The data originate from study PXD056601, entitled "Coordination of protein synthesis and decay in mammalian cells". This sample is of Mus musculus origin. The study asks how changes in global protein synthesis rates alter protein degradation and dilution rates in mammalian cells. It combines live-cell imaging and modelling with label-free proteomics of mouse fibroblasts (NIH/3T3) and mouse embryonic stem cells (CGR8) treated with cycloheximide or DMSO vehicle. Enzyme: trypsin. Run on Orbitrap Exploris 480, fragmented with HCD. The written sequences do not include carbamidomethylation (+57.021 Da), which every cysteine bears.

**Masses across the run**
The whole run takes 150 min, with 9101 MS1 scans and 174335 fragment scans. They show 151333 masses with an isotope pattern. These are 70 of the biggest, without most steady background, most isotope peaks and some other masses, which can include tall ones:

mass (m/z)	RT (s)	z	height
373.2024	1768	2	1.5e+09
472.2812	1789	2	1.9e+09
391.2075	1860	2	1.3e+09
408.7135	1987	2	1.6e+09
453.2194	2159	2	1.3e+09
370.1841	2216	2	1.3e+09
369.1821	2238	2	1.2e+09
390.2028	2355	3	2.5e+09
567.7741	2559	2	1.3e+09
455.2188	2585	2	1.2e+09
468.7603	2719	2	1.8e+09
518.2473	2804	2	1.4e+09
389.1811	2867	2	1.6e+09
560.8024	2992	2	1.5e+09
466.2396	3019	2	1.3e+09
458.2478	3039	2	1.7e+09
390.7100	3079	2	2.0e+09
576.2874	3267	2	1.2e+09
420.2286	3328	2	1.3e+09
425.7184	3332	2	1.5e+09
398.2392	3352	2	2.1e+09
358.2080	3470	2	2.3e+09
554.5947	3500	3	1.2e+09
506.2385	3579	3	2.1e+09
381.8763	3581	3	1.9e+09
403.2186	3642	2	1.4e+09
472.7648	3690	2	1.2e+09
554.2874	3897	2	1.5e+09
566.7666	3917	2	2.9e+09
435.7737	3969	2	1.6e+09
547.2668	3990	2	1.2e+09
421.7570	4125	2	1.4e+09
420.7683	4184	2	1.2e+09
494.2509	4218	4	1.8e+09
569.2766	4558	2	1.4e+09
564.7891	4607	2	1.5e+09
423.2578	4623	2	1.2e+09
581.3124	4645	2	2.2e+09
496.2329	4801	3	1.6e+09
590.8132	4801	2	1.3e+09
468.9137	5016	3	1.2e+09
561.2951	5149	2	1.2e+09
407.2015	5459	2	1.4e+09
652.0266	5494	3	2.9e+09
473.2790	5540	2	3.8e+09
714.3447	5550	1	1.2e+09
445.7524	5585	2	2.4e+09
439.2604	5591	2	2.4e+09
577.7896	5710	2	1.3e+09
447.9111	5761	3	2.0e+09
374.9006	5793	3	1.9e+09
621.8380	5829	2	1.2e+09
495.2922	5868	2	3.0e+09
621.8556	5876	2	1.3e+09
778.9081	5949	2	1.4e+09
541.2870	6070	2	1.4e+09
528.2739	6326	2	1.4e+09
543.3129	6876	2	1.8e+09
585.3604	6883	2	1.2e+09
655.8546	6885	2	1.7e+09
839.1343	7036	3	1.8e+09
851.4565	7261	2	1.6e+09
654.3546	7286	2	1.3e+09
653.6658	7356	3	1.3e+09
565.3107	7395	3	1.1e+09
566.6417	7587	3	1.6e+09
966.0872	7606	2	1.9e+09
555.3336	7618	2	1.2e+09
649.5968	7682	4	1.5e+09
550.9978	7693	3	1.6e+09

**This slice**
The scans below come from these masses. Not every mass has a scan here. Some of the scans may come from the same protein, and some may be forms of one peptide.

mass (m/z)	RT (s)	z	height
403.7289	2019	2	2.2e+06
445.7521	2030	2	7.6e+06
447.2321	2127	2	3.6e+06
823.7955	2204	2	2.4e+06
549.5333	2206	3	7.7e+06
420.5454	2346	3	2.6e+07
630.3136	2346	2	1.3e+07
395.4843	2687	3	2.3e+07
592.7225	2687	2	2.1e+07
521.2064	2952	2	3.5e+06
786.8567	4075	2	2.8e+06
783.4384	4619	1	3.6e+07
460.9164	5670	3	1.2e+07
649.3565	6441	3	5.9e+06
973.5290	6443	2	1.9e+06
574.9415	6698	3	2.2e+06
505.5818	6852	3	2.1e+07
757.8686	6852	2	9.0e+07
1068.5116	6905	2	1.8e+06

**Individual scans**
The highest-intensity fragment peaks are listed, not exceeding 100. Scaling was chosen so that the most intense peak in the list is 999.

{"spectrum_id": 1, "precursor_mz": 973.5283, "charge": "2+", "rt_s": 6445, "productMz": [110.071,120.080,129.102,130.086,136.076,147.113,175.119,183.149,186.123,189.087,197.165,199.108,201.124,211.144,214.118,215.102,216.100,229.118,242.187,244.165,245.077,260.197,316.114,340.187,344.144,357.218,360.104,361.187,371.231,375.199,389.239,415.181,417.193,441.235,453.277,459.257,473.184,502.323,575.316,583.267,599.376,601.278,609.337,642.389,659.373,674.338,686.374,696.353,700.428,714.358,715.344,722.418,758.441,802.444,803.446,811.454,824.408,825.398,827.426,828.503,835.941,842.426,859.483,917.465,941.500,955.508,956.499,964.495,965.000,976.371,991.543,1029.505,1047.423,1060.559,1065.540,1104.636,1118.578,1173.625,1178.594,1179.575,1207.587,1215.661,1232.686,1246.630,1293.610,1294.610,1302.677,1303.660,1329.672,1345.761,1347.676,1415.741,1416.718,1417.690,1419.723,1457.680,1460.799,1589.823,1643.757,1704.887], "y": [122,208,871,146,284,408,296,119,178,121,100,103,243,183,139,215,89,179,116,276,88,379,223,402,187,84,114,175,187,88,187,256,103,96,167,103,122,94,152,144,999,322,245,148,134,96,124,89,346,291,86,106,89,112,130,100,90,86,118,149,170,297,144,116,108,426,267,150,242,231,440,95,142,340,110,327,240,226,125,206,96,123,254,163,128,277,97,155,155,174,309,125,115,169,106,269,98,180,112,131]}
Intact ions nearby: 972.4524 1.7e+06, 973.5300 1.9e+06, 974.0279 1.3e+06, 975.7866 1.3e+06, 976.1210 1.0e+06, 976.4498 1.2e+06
Peak annotations: {"y5": 599.376, "y1-H2O": 129.102, "y8": 991.543, "b8": 955.508, "y1": 147.113, "b3-NH3": 340.187, "y2": 260.197, "y6": 700.428, "y9": 1104.636, "b5": 601.278, "b11": 1347.676, "b7": 842.426, "b6": 714.358, "Imm-Y": 136.076, "y10": 1232.686, "b9": 1118.578, "y3-H2O": 371.231, "y3": 389.239, "internal PL": 211.144, "y13": 1589.823, "y11": 1345.761, "b10": 1246.630, "b11-H2O": 1329.672, "y1-NH3": 130.086, "b5-H2O": 583.267, "y14": 1704.887, "a6": 686.374, "y10-NH3": 1215.661, "internal LDED": 473.184, "internal PL-CO": 183.149, "b2": 242.187, "internal DED": 360.104, "internal TP": 199.108, "y7-NH3": 811.454, "y12": 1460.799, "internal TPLE": 441.235, "b11²⁺": 674.338, "y4": 502.323, "b7-H2O": 824.408, "b6-H2O": 696.353, "internal DE": 245.077, "b7-NH3": 825.398, "b3": 357.218}
Top hit: KLDEDLQLYQTPLELK (confidence 99%)
Another precursor seems to contribute: DLQSSNQLSNHISSLFR (2+, m/z 973.49): y1 175.119, b2 229.118, y5 609.337, y6 722.418, y7 859.483, y9 1060.559, y12 1415.741

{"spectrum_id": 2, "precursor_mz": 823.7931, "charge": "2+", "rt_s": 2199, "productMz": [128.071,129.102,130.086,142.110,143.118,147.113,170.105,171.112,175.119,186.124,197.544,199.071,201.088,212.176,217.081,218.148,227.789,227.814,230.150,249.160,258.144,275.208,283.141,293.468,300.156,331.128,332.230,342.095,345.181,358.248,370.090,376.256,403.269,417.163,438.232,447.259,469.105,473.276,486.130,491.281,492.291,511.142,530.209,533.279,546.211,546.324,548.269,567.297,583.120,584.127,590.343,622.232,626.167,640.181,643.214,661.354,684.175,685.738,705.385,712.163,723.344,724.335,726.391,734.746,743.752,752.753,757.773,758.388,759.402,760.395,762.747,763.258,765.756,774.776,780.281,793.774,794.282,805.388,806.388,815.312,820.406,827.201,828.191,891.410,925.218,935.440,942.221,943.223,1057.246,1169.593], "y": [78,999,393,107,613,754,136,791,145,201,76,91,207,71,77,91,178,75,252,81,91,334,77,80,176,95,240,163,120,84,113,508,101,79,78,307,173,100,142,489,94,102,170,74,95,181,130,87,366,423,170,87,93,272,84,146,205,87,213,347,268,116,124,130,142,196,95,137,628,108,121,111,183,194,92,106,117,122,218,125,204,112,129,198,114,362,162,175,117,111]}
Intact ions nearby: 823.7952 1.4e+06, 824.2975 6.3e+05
Peak annotations: {"y1-H2O": 129.102, "b2": 171.112, "y1": 147.113, "a2": 143.118, "y3": 376.256, "y4": 491.281, "y1-NH3": 130.086, "b5": 583.120, "y8": 935.440, "b6": 712.163, "y2": 275.208, "y6": 705.385, "y7": 820.406, "y13-NH3²⁺": 765.756, "b3": 300.156, "b8+i": 943.223, "y5": 590.343, "b8": 942.221, "b9": 1057.246, "b7": 827.201, "y4-H2O": 473.276, "y3-H2O": 358.248}
Top hit: VAEDDEDDDVDTKK and an iron(III) ion in place of three protons (+52.911 Da), position not fixed by the fragments (confidence 90%)

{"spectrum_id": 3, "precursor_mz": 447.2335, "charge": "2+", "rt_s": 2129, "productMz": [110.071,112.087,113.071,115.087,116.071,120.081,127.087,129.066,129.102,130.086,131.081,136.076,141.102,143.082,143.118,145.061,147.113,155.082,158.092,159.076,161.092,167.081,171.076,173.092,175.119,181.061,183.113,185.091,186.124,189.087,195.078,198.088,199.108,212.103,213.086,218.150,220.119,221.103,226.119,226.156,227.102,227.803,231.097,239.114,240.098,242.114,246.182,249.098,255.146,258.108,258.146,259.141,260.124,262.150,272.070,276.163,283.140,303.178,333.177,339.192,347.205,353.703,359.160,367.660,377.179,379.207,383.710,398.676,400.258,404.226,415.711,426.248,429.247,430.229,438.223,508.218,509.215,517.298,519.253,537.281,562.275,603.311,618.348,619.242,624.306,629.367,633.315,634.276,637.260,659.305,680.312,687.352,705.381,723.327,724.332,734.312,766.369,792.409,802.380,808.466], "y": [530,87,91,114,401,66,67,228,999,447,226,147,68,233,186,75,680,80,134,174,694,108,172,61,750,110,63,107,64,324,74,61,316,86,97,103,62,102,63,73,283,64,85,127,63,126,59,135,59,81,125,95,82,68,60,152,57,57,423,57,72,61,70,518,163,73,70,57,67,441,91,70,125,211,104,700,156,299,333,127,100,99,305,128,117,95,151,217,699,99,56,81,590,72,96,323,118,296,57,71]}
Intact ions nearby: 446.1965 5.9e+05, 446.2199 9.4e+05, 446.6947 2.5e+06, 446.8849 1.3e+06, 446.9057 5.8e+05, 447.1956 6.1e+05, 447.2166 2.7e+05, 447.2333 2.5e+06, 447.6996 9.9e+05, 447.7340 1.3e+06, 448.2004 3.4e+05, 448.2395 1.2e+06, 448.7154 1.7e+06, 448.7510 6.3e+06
Peak annotations: {"y1-H2O": 129.102, "a2": 161.092, "y1": 147.113, "y7": 705.381, "y1-NH3": 130.086, "y3": 333.177, "b2": 189.087, "y6": 618.348, "y5": 517.298, "y8": 792.409, "b2-H2O": 171.076, "internal STA-H2O": 242.114, "y2-H2O": 258.146, "p-H2O²⁺": 438.223, "internal STA": 260.124, "b3-H2O": 258.108, "b4-H2O": 359.160}
Top hit: TSSTALGEK (confidence 99%)

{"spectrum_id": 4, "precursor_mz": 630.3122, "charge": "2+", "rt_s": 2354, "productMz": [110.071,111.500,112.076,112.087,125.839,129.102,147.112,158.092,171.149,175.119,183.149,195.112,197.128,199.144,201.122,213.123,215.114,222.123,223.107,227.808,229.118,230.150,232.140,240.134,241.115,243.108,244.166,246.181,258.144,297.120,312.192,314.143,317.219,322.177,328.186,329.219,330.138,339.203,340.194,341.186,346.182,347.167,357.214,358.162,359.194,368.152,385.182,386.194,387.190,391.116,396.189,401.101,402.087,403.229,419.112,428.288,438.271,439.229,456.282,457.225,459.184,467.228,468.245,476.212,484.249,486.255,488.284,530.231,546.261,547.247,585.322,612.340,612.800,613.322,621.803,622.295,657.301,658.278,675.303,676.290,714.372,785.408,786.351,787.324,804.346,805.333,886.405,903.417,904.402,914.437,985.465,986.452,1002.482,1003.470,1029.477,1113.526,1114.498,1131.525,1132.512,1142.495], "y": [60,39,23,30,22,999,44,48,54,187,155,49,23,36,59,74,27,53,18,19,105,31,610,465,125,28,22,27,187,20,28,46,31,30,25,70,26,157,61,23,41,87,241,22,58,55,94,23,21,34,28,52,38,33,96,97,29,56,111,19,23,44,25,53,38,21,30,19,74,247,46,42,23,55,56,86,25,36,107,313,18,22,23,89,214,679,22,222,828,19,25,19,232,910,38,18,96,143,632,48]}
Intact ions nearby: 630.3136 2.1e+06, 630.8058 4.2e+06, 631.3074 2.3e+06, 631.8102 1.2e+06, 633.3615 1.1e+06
Peak annotations: {"y2": 232.140, "b2-H2O": 240.134, "b3": 357.214, "y9": 1002.482, "y8": 903.417, "y7": 804.346, "b2": 258.144, "y1": 175.119, "b3-H2O": 339.203, "y10": 1131.525, "b2-NH3": 241.115, "b4": 456.282, "y6": 675.303, "a4": 428.288, "y10-NH3": 1114.498, "y7-NH3": 787.324, "y5": 546.261, "a3": 329.219, "p-NH3²⁺": 621.803, "y1-NH3": 158.092, "b5": 585.322, "y3": 346.182, "y6-NH3": 658.278, "a2": 230.150, "Imm-R-NH3": 112.087, "b4-H2O": 438.271, "y2-NH3": 215.114, "internal EVV": 328.186, "y9-NH3": 985.465, "y6-H2O": 657.301, "b7": 785.408, "internal VEE": 358.162, "b8": 914.437, "internal EVVE": 457.225, "b6": 714.372, "y10-H2O": 1113.526}
Top hit: KEVVEEAENGR (confidence 99%)

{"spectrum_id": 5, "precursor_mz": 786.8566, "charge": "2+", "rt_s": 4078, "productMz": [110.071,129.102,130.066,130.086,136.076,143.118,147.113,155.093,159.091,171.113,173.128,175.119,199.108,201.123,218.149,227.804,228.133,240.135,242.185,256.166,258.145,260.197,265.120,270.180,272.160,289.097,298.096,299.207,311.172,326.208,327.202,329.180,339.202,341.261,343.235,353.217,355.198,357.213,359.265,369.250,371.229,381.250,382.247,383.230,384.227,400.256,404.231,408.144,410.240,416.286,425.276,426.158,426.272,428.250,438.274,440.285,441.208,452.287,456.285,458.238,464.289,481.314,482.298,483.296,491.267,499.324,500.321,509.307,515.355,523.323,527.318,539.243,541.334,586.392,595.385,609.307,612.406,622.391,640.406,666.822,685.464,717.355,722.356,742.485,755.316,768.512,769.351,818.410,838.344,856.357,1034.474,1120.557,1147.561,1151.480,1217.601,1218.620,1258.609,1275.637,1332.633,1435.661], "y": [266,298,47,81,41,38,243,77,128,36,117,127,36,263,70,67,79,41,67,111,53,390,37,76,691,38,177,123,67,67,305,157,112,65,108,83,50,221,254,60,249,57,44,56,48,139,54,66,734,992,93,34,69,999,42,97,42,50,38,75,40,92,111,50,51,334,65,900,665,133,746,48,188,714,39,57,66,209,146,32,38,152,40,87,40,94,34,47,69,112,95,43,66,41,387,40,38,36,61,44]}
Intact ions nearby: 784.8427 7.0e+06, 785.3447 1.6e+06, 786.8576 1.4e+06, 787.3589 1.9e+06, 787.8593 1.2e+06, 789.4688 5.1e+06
Peak annotations: {"y1-H2O": 129.102, "Imm-H": 110.071, "y2-NH3": 201.123, "y1": 147.113, "b2": 298.096, "y6": 717.355, "Imm-W": 159.091, "b7": 856.357, "y9": 1034.474, "y1-NH3": 130.086, "y2": 218.149, "b7-H2O": 838.344, "b3-H2O": 408.144, "y10": 1147.561, "y3": 404.231, "y4": 491.267, "b4": 539.243, "y7": 818.410, "y12": 1435.661, "b10-H2O": 1151.480, "b6": 755.316, "y11-NH3": 1258.609, "y11": 1275.637, "b3": 426.158}
Top hit: HCQLSETPESWAK (confidence 90%)

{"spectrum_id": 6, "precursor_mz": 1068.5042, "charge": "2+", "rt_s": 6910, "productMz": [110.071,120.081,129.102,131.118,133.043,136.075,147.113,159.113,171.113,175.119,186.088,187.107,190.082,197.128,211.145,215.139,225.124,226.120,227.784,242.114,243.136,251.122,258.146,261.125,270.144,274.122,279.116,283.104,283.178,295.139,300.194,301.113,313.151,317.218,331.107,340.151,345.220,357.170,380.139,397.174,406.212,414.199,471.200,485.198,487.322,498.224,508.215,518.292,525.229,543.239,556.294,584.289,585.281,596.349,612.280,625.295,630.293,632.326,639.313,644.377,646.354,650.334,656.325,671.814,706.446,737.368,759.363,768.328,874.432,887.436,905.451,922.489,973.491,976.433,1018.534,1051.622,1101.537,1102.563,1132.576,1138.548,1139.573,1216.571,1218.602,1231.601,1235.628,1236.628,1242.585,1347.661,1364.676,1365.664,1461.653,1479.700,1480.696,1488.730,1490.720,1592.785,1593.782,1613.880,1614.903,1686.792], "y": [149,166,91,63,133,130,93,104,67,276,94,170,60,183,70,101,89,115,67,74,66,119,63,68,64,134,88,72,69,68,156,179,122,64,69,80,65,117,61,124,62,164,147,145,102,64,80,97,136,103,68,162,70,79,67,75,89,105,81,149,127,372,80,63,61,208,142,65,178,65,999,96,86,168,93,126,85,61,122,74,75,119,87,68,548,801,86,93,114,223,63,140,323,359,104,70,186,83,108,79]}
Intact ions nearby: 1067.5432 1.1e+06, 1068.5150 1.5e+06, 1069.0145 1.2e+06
Peak annotations: -
Top hit: no peptide assigned

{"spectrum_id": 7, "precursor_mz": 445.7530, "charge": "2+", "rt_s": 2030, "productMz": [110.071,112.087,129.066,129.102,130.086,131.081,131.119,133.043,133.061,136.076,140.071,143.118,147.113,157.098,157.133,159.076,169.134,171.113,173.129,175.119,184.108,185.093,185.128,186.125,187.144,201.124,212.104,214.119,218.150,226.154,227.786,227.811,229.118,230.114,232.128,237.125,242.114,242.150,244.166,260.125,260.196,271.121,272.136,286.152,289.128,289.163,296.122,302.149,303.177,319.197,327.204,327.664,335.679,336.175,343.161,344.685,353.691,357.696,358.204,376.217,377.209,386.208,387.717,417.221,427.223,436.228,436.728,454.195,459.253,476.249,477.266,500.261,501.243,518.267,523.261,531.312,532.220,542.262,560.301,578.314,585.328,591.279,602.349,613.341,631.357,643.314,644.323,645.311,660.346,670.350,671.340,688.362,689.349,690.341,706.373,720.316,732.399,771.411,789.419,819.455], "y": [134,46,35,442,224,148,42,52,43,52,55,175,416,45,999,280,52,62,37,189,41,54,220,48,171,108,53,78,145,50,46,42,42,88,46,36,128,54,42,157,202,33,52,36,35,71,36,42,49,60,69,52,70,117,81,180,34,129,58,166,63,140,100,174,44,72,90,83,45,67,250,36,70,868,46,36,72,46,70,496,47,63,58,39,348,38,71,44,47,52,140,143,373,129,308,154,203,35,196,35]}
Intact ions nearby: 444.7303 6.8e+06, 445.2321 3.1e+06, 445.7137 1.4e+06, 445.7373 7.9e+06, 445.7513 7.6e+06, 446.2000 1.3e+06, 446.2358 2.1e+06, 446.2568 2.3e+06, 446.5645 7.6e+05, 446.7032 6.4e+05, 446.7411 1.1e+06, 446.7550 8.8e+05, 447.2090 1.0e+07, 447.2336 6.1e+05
Peak annotations: {"a2": 157.133, "y6": 578.314, "y1-H2O": 129.102, "y1": 147.113, "y7-NH3": 689.349, "y7": 706.373, "y5": 477.266, "y1-NH3": 130.086, "b2": 185.128, "y7-H2O²⁺": 344.685, "y4": 376.217, "y2": 218.150, "y7-H2O": 688.362, "y2-NH3": 201.124, "internal GTA": 230.114, "y6-H2O": 560.301, "y3": 319.197, "y4-H2O": 358.204, "internal GTA-H2O": 212.104, "y5-H2O": 459.253, "y8": 819.455, "y7²⁺": 353.691}
Top hit: ALQTTGTAK (confidence 90%)
Another precursor seems to contribute: TGTLTQNR (2+, m/z 445.74): b2 159.076, y1 175.119, b3 260.125, y2 289.163, y3 417.221, y4 518.267, y6 732.399, y7 789.419

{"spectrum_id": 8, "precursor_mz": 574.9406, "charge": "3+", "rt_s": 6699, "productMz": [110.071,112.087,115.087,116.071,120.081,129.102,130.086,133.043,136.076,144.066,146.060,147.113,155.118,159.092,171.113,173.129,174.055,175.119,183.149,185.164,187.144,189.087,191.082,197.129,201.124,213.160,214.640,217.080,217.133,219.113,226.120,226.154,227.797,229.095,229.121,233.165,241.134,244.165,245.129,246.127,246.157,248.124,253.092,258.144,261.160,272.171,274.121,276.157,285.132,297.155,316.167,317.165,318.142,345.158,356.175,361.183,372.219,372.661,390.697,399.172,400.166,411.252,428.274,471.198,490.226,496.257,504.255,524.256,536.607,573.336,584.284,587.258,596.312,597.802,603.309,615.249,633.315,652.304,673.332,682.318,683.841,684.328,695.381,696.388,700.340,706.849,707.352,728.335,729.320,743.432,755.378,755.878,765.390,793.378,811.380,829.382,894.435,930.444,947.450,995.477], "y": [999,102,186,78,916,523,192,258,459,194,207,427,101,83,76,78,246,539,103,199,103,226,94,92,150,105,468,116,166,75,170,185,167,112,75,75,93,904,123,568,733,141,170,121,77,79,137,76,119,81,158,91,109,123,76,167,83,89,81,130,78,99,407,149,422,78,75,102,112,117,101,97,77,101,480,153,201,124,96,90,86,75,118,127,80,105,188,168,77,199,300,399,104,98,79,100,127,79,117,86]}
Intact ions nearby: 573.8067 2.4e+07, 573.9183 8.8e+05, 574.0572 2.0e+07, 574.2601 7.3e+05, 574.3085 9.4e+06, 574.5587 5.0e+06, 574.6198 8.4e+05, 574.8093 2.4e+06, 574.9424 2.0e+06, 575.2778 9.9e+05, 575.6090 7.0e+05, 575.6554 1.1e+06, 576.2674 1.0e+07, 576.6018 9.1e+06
Peak annotations: {"Imm-H": 110.071, "Imm-F": 120.081, "y2": 246.157, "y1": 175.119, "y5": 603.309, "y4": 490.226, "a2": 189.087, "b6": 728.335, "y3": 361.183, "b5": 615.249, "y7": 894.435, "b2": 217.080, "Imm-R-NH3": 112.087, "b7": 829.382, "y6": 793.378, "a5": 587.258, "y8": 995.477, "Imm-W": 159.092, "a6": 700.340, "b7-H2O": 811.380}
Top hit: DTFNHLTTW[+3.9949]LEDAR (confidence 90%)

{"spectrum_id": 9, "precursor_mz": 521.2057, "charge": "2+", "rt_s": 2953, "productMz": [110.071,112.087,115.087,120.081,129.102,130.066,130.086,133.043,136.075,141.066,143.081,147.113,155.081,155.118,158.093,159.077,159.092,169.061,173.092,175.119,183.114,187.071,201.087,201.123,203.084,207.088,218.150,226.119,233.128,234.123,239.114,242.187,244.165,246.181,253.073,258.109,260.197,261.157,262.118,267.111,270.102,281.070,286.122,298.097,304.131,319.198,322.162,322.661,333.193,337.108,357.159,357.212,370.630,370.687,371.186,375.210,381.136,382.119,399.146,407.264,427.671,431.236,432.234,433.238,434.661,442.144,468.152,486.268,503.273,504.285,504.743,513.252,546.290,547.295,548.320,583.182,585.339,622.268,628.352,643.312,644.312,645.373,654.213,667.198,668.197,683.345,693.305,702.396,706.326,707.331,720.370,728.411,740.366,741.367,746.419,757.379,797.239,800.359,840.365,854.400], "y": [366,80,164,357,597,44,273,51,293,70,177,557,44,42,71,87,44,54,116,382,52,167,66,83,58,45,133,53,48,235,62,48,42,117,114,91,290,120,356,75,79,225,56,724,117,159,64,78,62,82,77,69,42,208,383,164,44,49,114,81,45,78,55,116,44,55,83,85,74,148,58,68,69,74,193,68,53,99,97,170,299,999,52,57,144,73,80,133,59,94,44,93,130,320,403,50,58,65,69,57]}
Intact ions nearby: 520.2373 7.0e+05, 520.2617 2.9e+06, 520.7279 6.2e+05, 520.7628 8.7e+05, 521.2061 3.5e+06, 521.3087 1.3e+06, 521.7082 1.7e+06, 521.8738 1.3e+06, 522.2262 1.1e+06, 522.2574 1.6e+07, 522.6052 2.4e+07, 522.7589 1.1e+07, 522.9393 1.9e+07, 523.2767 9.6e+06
Peak annotations: -
Top hit: no confident match

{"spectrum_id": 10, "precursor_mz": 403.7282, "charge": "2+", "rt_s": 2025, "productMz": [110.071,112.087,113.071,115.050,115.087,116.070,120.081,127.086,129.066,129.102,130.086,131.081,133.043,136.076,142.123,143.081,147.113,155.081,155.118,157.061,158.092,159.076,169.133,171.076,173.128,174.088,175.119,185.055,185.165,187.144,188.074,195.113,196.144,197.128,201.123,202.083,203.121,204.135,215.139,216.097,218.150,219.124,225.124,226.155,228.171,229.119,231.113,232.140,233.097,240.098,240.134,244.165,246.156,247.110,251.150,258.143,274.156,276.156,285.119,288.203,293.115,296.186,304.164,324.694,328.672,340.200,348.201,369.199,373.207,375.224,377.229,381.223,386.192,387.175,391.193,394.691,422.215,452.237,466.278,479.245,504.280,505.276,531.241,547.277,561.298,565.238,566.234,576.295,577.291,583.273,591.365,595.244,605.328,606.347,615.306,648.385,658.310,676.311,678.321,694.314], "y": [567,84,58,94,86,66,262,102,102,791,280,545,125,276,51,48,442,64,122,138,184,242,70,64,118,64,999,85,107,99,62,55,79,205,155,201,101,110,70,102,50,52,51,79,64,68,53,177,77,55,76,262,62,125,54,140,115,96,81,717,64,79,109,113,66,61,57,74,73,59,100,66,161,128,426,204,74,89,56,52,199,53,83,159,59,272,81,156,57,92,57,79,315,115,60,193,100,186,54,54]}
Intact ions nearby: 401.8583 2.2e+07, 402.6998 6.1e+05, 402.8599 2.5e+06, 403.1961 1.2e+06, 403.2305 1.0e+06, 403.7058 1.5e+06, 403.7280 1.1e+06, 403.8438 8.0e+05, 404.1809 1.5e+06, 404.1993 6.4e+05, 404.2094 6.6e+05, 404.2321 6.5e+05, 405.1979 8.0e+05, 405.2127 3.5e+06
Peak annotations: {"y1-H2O": 129.102, "Imm-H": 110.071, "a2": 131.081, "y1": 147.113, "y1-NH3": 130.086, "y2": 244.165, "b2": 159.076, "y6": 648.385, "y6²⁺": 324.694, "b3": 216.097, "y5²⁺": 296.186, "y2-H2O": 226.155, "y3": 381.223, "internal PLH": 348.201, "y5": 591.365}
Top hit: SAGPLHPK (confidence 98%)

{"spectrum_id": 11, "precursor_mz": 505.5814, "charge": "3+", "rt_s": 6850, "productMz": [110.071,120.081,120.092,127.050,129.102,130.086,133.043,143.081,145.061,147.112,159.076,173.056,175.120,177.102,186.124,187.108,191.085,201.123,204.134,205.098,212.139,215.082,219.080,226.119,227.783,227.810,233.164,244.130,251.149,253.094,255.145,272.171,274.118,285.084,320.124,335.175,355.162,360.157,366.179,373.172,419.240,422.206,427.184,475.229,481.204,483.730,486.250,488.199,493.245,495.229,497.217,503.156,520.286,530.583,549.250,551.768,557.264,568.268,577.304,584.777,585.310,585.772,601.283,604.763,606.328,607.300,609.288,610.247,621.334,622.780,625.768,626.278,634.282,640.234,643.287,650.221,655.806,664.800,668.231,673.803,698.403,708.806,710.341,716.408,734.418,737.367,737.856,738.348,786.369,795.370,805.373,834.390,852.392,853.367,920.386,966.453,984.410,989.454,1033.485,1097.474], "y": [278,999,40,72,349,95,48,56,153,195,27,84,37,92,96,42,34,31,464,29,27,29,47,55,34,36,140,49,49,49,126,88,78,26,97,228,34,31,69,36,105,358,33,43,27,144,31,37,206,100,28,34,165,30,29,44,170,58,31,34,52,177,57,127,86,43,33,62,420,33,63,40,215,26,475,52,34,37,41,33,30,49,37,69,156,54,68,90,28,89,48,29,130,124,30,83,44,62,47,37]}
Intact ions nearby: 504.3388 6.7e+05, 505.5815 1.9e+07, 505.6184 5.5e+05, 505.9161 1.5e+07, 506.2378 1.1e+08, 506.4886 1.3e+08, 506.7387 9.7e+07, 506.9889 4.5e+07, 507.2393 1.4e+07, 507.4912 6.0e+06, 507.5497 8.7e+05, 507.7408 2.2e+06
Peak annotations: {"Imm-F": 120.081, "y5": 621.334, "y4": 520.286, "y6": 734.418, "y2-NH3": 255.145, "y3": 419.240, "y2": 272.171, "y6-H2O": 716.408, "b6-H2O": 650.221, "a1": 133.043, "b6": 668.231, "y1": 175.120, "b5-H2O": 503.156, "a6": 640.234}
Top hit: CSEGSFLLTTFPR (confidence 90%)

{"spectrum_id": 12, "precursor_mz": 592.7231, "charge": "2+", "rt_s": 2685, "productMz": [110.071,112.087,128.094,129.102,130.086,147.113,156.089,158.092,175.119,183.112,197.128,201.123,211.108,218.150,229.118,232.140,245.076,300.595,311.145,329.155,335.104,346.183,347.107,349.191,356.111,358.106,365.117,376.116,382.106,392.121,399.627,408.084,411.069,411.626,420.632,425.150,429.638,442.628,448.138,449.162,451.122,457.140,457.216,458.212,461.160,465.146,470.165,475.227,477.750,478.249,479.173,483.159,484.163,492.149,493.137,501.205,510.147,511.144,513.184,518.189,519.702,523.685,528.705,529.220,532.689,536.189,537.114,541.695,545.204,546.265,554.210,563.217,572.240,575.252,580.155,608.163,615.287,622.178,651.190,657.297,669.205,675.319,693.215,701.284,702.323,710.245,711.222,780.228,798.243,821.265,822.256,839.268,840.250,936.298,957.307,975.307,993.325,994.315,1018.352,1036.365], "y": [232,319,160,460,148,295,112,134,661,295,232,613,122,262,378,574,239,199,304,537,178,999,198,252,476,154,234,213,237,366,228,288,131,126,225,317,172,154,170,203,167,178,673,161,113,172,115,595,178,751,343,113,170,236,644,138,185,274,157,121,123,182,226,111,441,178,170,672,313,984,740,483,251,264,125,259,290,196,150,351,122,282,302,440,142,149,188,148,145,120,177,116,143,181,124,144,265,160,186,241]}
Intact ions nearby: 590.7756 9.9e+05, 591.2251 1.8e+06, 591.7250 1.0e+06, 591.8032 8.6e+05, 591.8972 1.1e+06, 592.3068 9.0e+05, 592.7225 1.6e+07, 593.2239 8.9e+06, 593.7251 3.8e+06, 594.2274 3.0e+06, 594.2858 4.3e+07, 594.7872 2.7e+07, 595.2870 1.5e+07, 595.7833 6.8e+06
Compared with scan 4, this peptide measures about 75.18 Da lighter. The peaks in common include scan 4's y1, y2, y3, y5 and y6. Shifted by that mass: scan 4's b5 to 510.147 (b4 here), b8 to 839.268 (b7 here).
Peak annotations: {"y3": 346.183, "y5": 546.265, "y4-H2O": 457.216, "y1": 175.119, "a2": 201.123, "y4": 475.227, "y2": 232.140, "y3-NH3": 329.155, "b2": 229.118, "y6-H2O": 657.297, "Imm-R-NH3": 112.087, "y6": 675.319, "b4": 510.147, "y7-NH3": 840.250, "y1-NH3": 158.092, "b2-H2O": 211.108, "b7-H2O": 821.265, "b7": 839.268}
Top hit: EVVEEAENGR plus an iron(III) ion in place of three protons (+52.911 Da), site not determined (confidence 90%)

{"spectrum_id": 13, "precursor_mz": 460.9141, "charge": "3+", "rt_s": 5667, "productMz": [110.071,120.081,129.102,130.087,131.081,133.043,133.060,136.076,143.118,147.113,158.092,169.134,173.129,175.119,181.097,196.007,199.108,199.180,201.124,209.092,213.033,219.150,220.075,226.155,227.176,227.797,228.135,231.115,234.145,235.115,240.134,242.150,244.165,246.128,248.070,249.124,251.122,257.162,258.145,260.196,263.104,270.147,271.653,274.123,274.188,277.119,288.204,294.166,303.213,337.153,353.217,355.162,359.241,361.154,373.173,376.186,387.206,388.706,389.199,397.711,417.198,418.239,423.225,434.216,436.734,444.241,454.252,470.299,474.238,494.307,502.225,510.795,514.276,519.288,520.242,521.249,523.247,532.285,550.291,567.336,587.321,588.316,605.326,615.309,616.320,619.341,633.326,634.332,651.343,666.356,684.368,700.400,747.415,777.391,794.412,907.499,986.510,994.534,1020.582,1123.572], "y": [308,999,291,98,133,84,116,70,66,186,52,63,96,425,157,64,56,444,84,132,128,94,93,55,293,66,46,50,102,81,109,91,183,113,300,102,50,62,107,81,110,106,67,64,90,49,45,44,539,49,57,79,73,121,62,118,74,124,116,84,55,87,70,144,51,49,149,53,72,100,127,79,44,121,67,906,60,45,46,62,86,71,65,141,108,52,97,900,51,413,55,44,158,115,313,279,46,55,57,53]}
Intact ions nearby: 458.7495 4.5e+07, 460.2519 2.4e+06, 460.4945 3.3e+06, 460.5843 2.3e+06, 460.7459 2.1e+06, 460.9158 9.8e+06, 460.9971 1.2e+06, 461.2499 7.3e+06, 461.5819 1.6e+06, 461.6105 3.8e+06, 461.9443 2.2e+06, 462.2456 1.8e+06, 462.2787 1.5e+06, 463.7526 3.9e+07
Peak annotations: {"Imm-F": 120.081, "y2": 303.213, "y1": 175.119, "y5": 666.356, "y6": 794.412, "b2": 248.070, "y7": 907.499, "y7²⁺": 454.252, "y6-H2O²⁺": 388.706, "y4": 519.288, "b3": 361.154, "y6-NH3²⁺": 389.199, "y6-NH3": 777.391, "a2": 220.075, "y3": 418.239, "b5": 587.321, "Imm-C(cam)": 133.043, "y6²⁺": 397.711, "y8²⁺": 510.795, "internal CLL": 387.206, "b4": 474.238, "y9²⁺": 567.336, "y8": 1020.582, "y1-NH3": 158.092}
Top hit: SCLLLQFTDKR (confidence 99%)
Another precursor seems to contribute: EKDFIILSCVR (3+, m/z 460.58): b2 258.145, y2 274.188, b3 373.173, y3 434.216, b4 520.242, y4 521.249, b5 633.326, y5 634.332, y6 747.415

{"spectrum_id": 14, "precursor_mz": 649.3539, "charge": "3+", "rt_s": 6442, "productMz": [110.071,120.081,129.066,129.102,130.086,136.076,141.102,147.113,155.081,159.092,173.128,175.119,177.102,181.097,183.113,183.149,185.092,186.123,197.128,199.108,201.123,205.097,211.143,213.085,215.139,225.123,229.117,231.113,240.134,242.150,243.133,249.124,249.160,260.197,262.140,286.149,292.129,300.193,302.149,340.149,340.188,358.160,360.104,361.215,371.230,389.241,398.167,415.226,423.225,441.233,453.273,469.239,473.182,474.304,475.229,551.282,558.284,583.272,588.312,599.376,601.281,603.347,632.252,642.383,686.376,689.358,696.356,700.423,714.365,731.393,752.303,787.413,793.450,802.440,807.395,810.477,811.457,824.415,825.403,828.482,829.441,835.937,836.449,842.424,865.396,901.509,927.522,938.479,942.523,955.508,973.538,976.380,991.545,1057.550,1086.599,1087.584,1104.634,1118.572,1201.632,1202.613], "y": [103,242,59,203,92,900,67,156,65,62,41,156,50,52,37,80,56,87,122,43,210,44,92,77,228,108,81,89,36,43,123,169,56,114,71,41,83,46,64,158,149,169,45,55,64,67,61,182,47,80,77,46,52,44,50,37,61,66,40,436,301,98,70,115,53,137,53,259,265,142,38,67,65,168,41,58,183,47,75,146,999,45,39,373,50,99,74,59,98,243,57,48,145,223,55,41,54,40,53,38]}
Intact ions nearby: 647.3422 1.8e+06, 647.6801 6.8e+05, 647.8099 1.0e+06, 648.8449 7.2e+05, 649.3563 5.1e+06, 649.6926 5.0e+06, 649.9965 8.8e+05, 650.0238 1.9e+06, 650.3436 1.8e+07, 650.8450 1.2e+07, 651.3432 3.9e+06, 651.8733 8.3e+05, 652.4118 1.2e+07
Same neutral mass as scan 1, in a different charge state and at about the same time. Shared peaks include scan 1's b9, y1, y2, y3, y5, y6, y8 and y9.
Peak annotations: {"Imm-Y": 136.076, "y5": 599.376, "b7": 842.424, "b5": 601.281, "b6": 714.365, "y6": 700.423, "b8": 955.508, "y1-H2O": 129.102, "y7-NH3": 811.457, "y1": 147.113, "b3-NH3": 340.188, "y7": 828.482, "y8": 991.545, "y2": 260.197, "y1-NH3": 130.086, "internal TPLE": 441.233, "internal PLEL": 453.273, "b7-NH3": 825.403, "y3": 389.241, "b5-H2O": 583.272, "y3-H2O": 371.230, "b8-NH3": 938.479, "y7-H2O": 810.477, "y8-H2O": 973.538, "y9": 1104.634, "b6-H2O": 696.356, "a6": 686.376, "b7-H2O": 824.415, "y5²⁺": 300.193, "internal DED": 360.104, "b9": 1118.572, "b9-NH3²⁺": 551.282}
Top hit: KLDEDLQLYQTPLELK (confidence 99%)
Another precursor seems to contribute: ELDLPEELVSR (2+, m/z 650.34): y1 175.119, b2 243.133, b3 358.160, y4 474.304, y5 603.347, y7 829.441, y8 942.523, y9 1057.550

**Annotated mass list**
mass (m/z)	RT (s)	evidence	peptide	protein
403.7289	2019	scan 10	SAGPLHPK	Eloa
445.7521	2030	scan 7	ALQTTGTAK	Nup98
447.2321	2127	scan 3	TSSTALGEK	Eloa
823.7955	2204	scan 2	VAEDDEDDDVDTKK plus an iron(III) ion in place of three protons (+52.911 Da), site not determined	Ptma
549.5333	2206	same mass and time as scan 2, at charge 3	VAEDDEDDDVDTKK, carrying an iron(III) ion in place of three protons (+52.911 Da) at an undetermined site	Ptma
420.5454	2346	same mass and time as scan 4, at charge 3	KEVVEEAENGR	Ptma
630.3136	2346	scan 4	KEVVEEAENGR	Ptma
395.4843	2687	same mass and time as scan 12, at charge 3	EVVEEAENGR, carrying an iron(III) ion in place of three protons (+52.911 Da) at an undetermined site	Ptma
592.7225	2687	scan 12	EVVEEAENGR + an iron(III) ion in place of three protons (+52.911 Da) (site open)	Ptma
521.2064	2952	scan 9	not assigned	-
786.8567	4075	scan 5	HCQLSETPESWAK	Nup98
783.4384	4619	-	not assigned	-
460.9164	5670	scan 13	SCLLLQFTDKR	Rab2a (or a close relative)
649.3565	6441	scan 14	KLDEDLQLYQTPLELK	Nup98
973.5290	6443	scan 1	KLDEDLQLYQTPLELK	Nup98
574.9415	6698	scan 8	DTFNHLTTW[+3.9949]LEDAR	Rab2a
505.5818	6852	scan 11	CSEGSFLLTTFPR	Nono
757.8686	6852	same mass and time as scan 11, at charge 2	CSEGSFLLTTFPR	Nono
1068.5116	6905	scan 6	not assigned	-

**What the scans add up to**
- Scans 1, 5, 7 and 14: 3 peptides of Nuclear pore complex protein Nup98-Nup96 (Nup98, Q6PFD9). These scans cover residues 564-572, 1206-1221 and 1588-1600 of its 1816 residues.
- Scans 2, 4 and 12: 3 peptides of Prothymosin alpha (Ptma, P26350). These scans cover residues 21-31 and 91-104 of its 111 residues.
- Scans 3 and 10: 2 peptides of Elongin-A (Eloa, Q8CB77). These scans cover residues 379-386 and 422-430 of its 773 residues.
- Scans 8 and 13: 2 peptides of Ras-related protein Rab-2A (Rab2a, P53994). These scans cover residues 20-30 and 92-105 of its 212 residues. 1 of the peptides could also come from a close relative.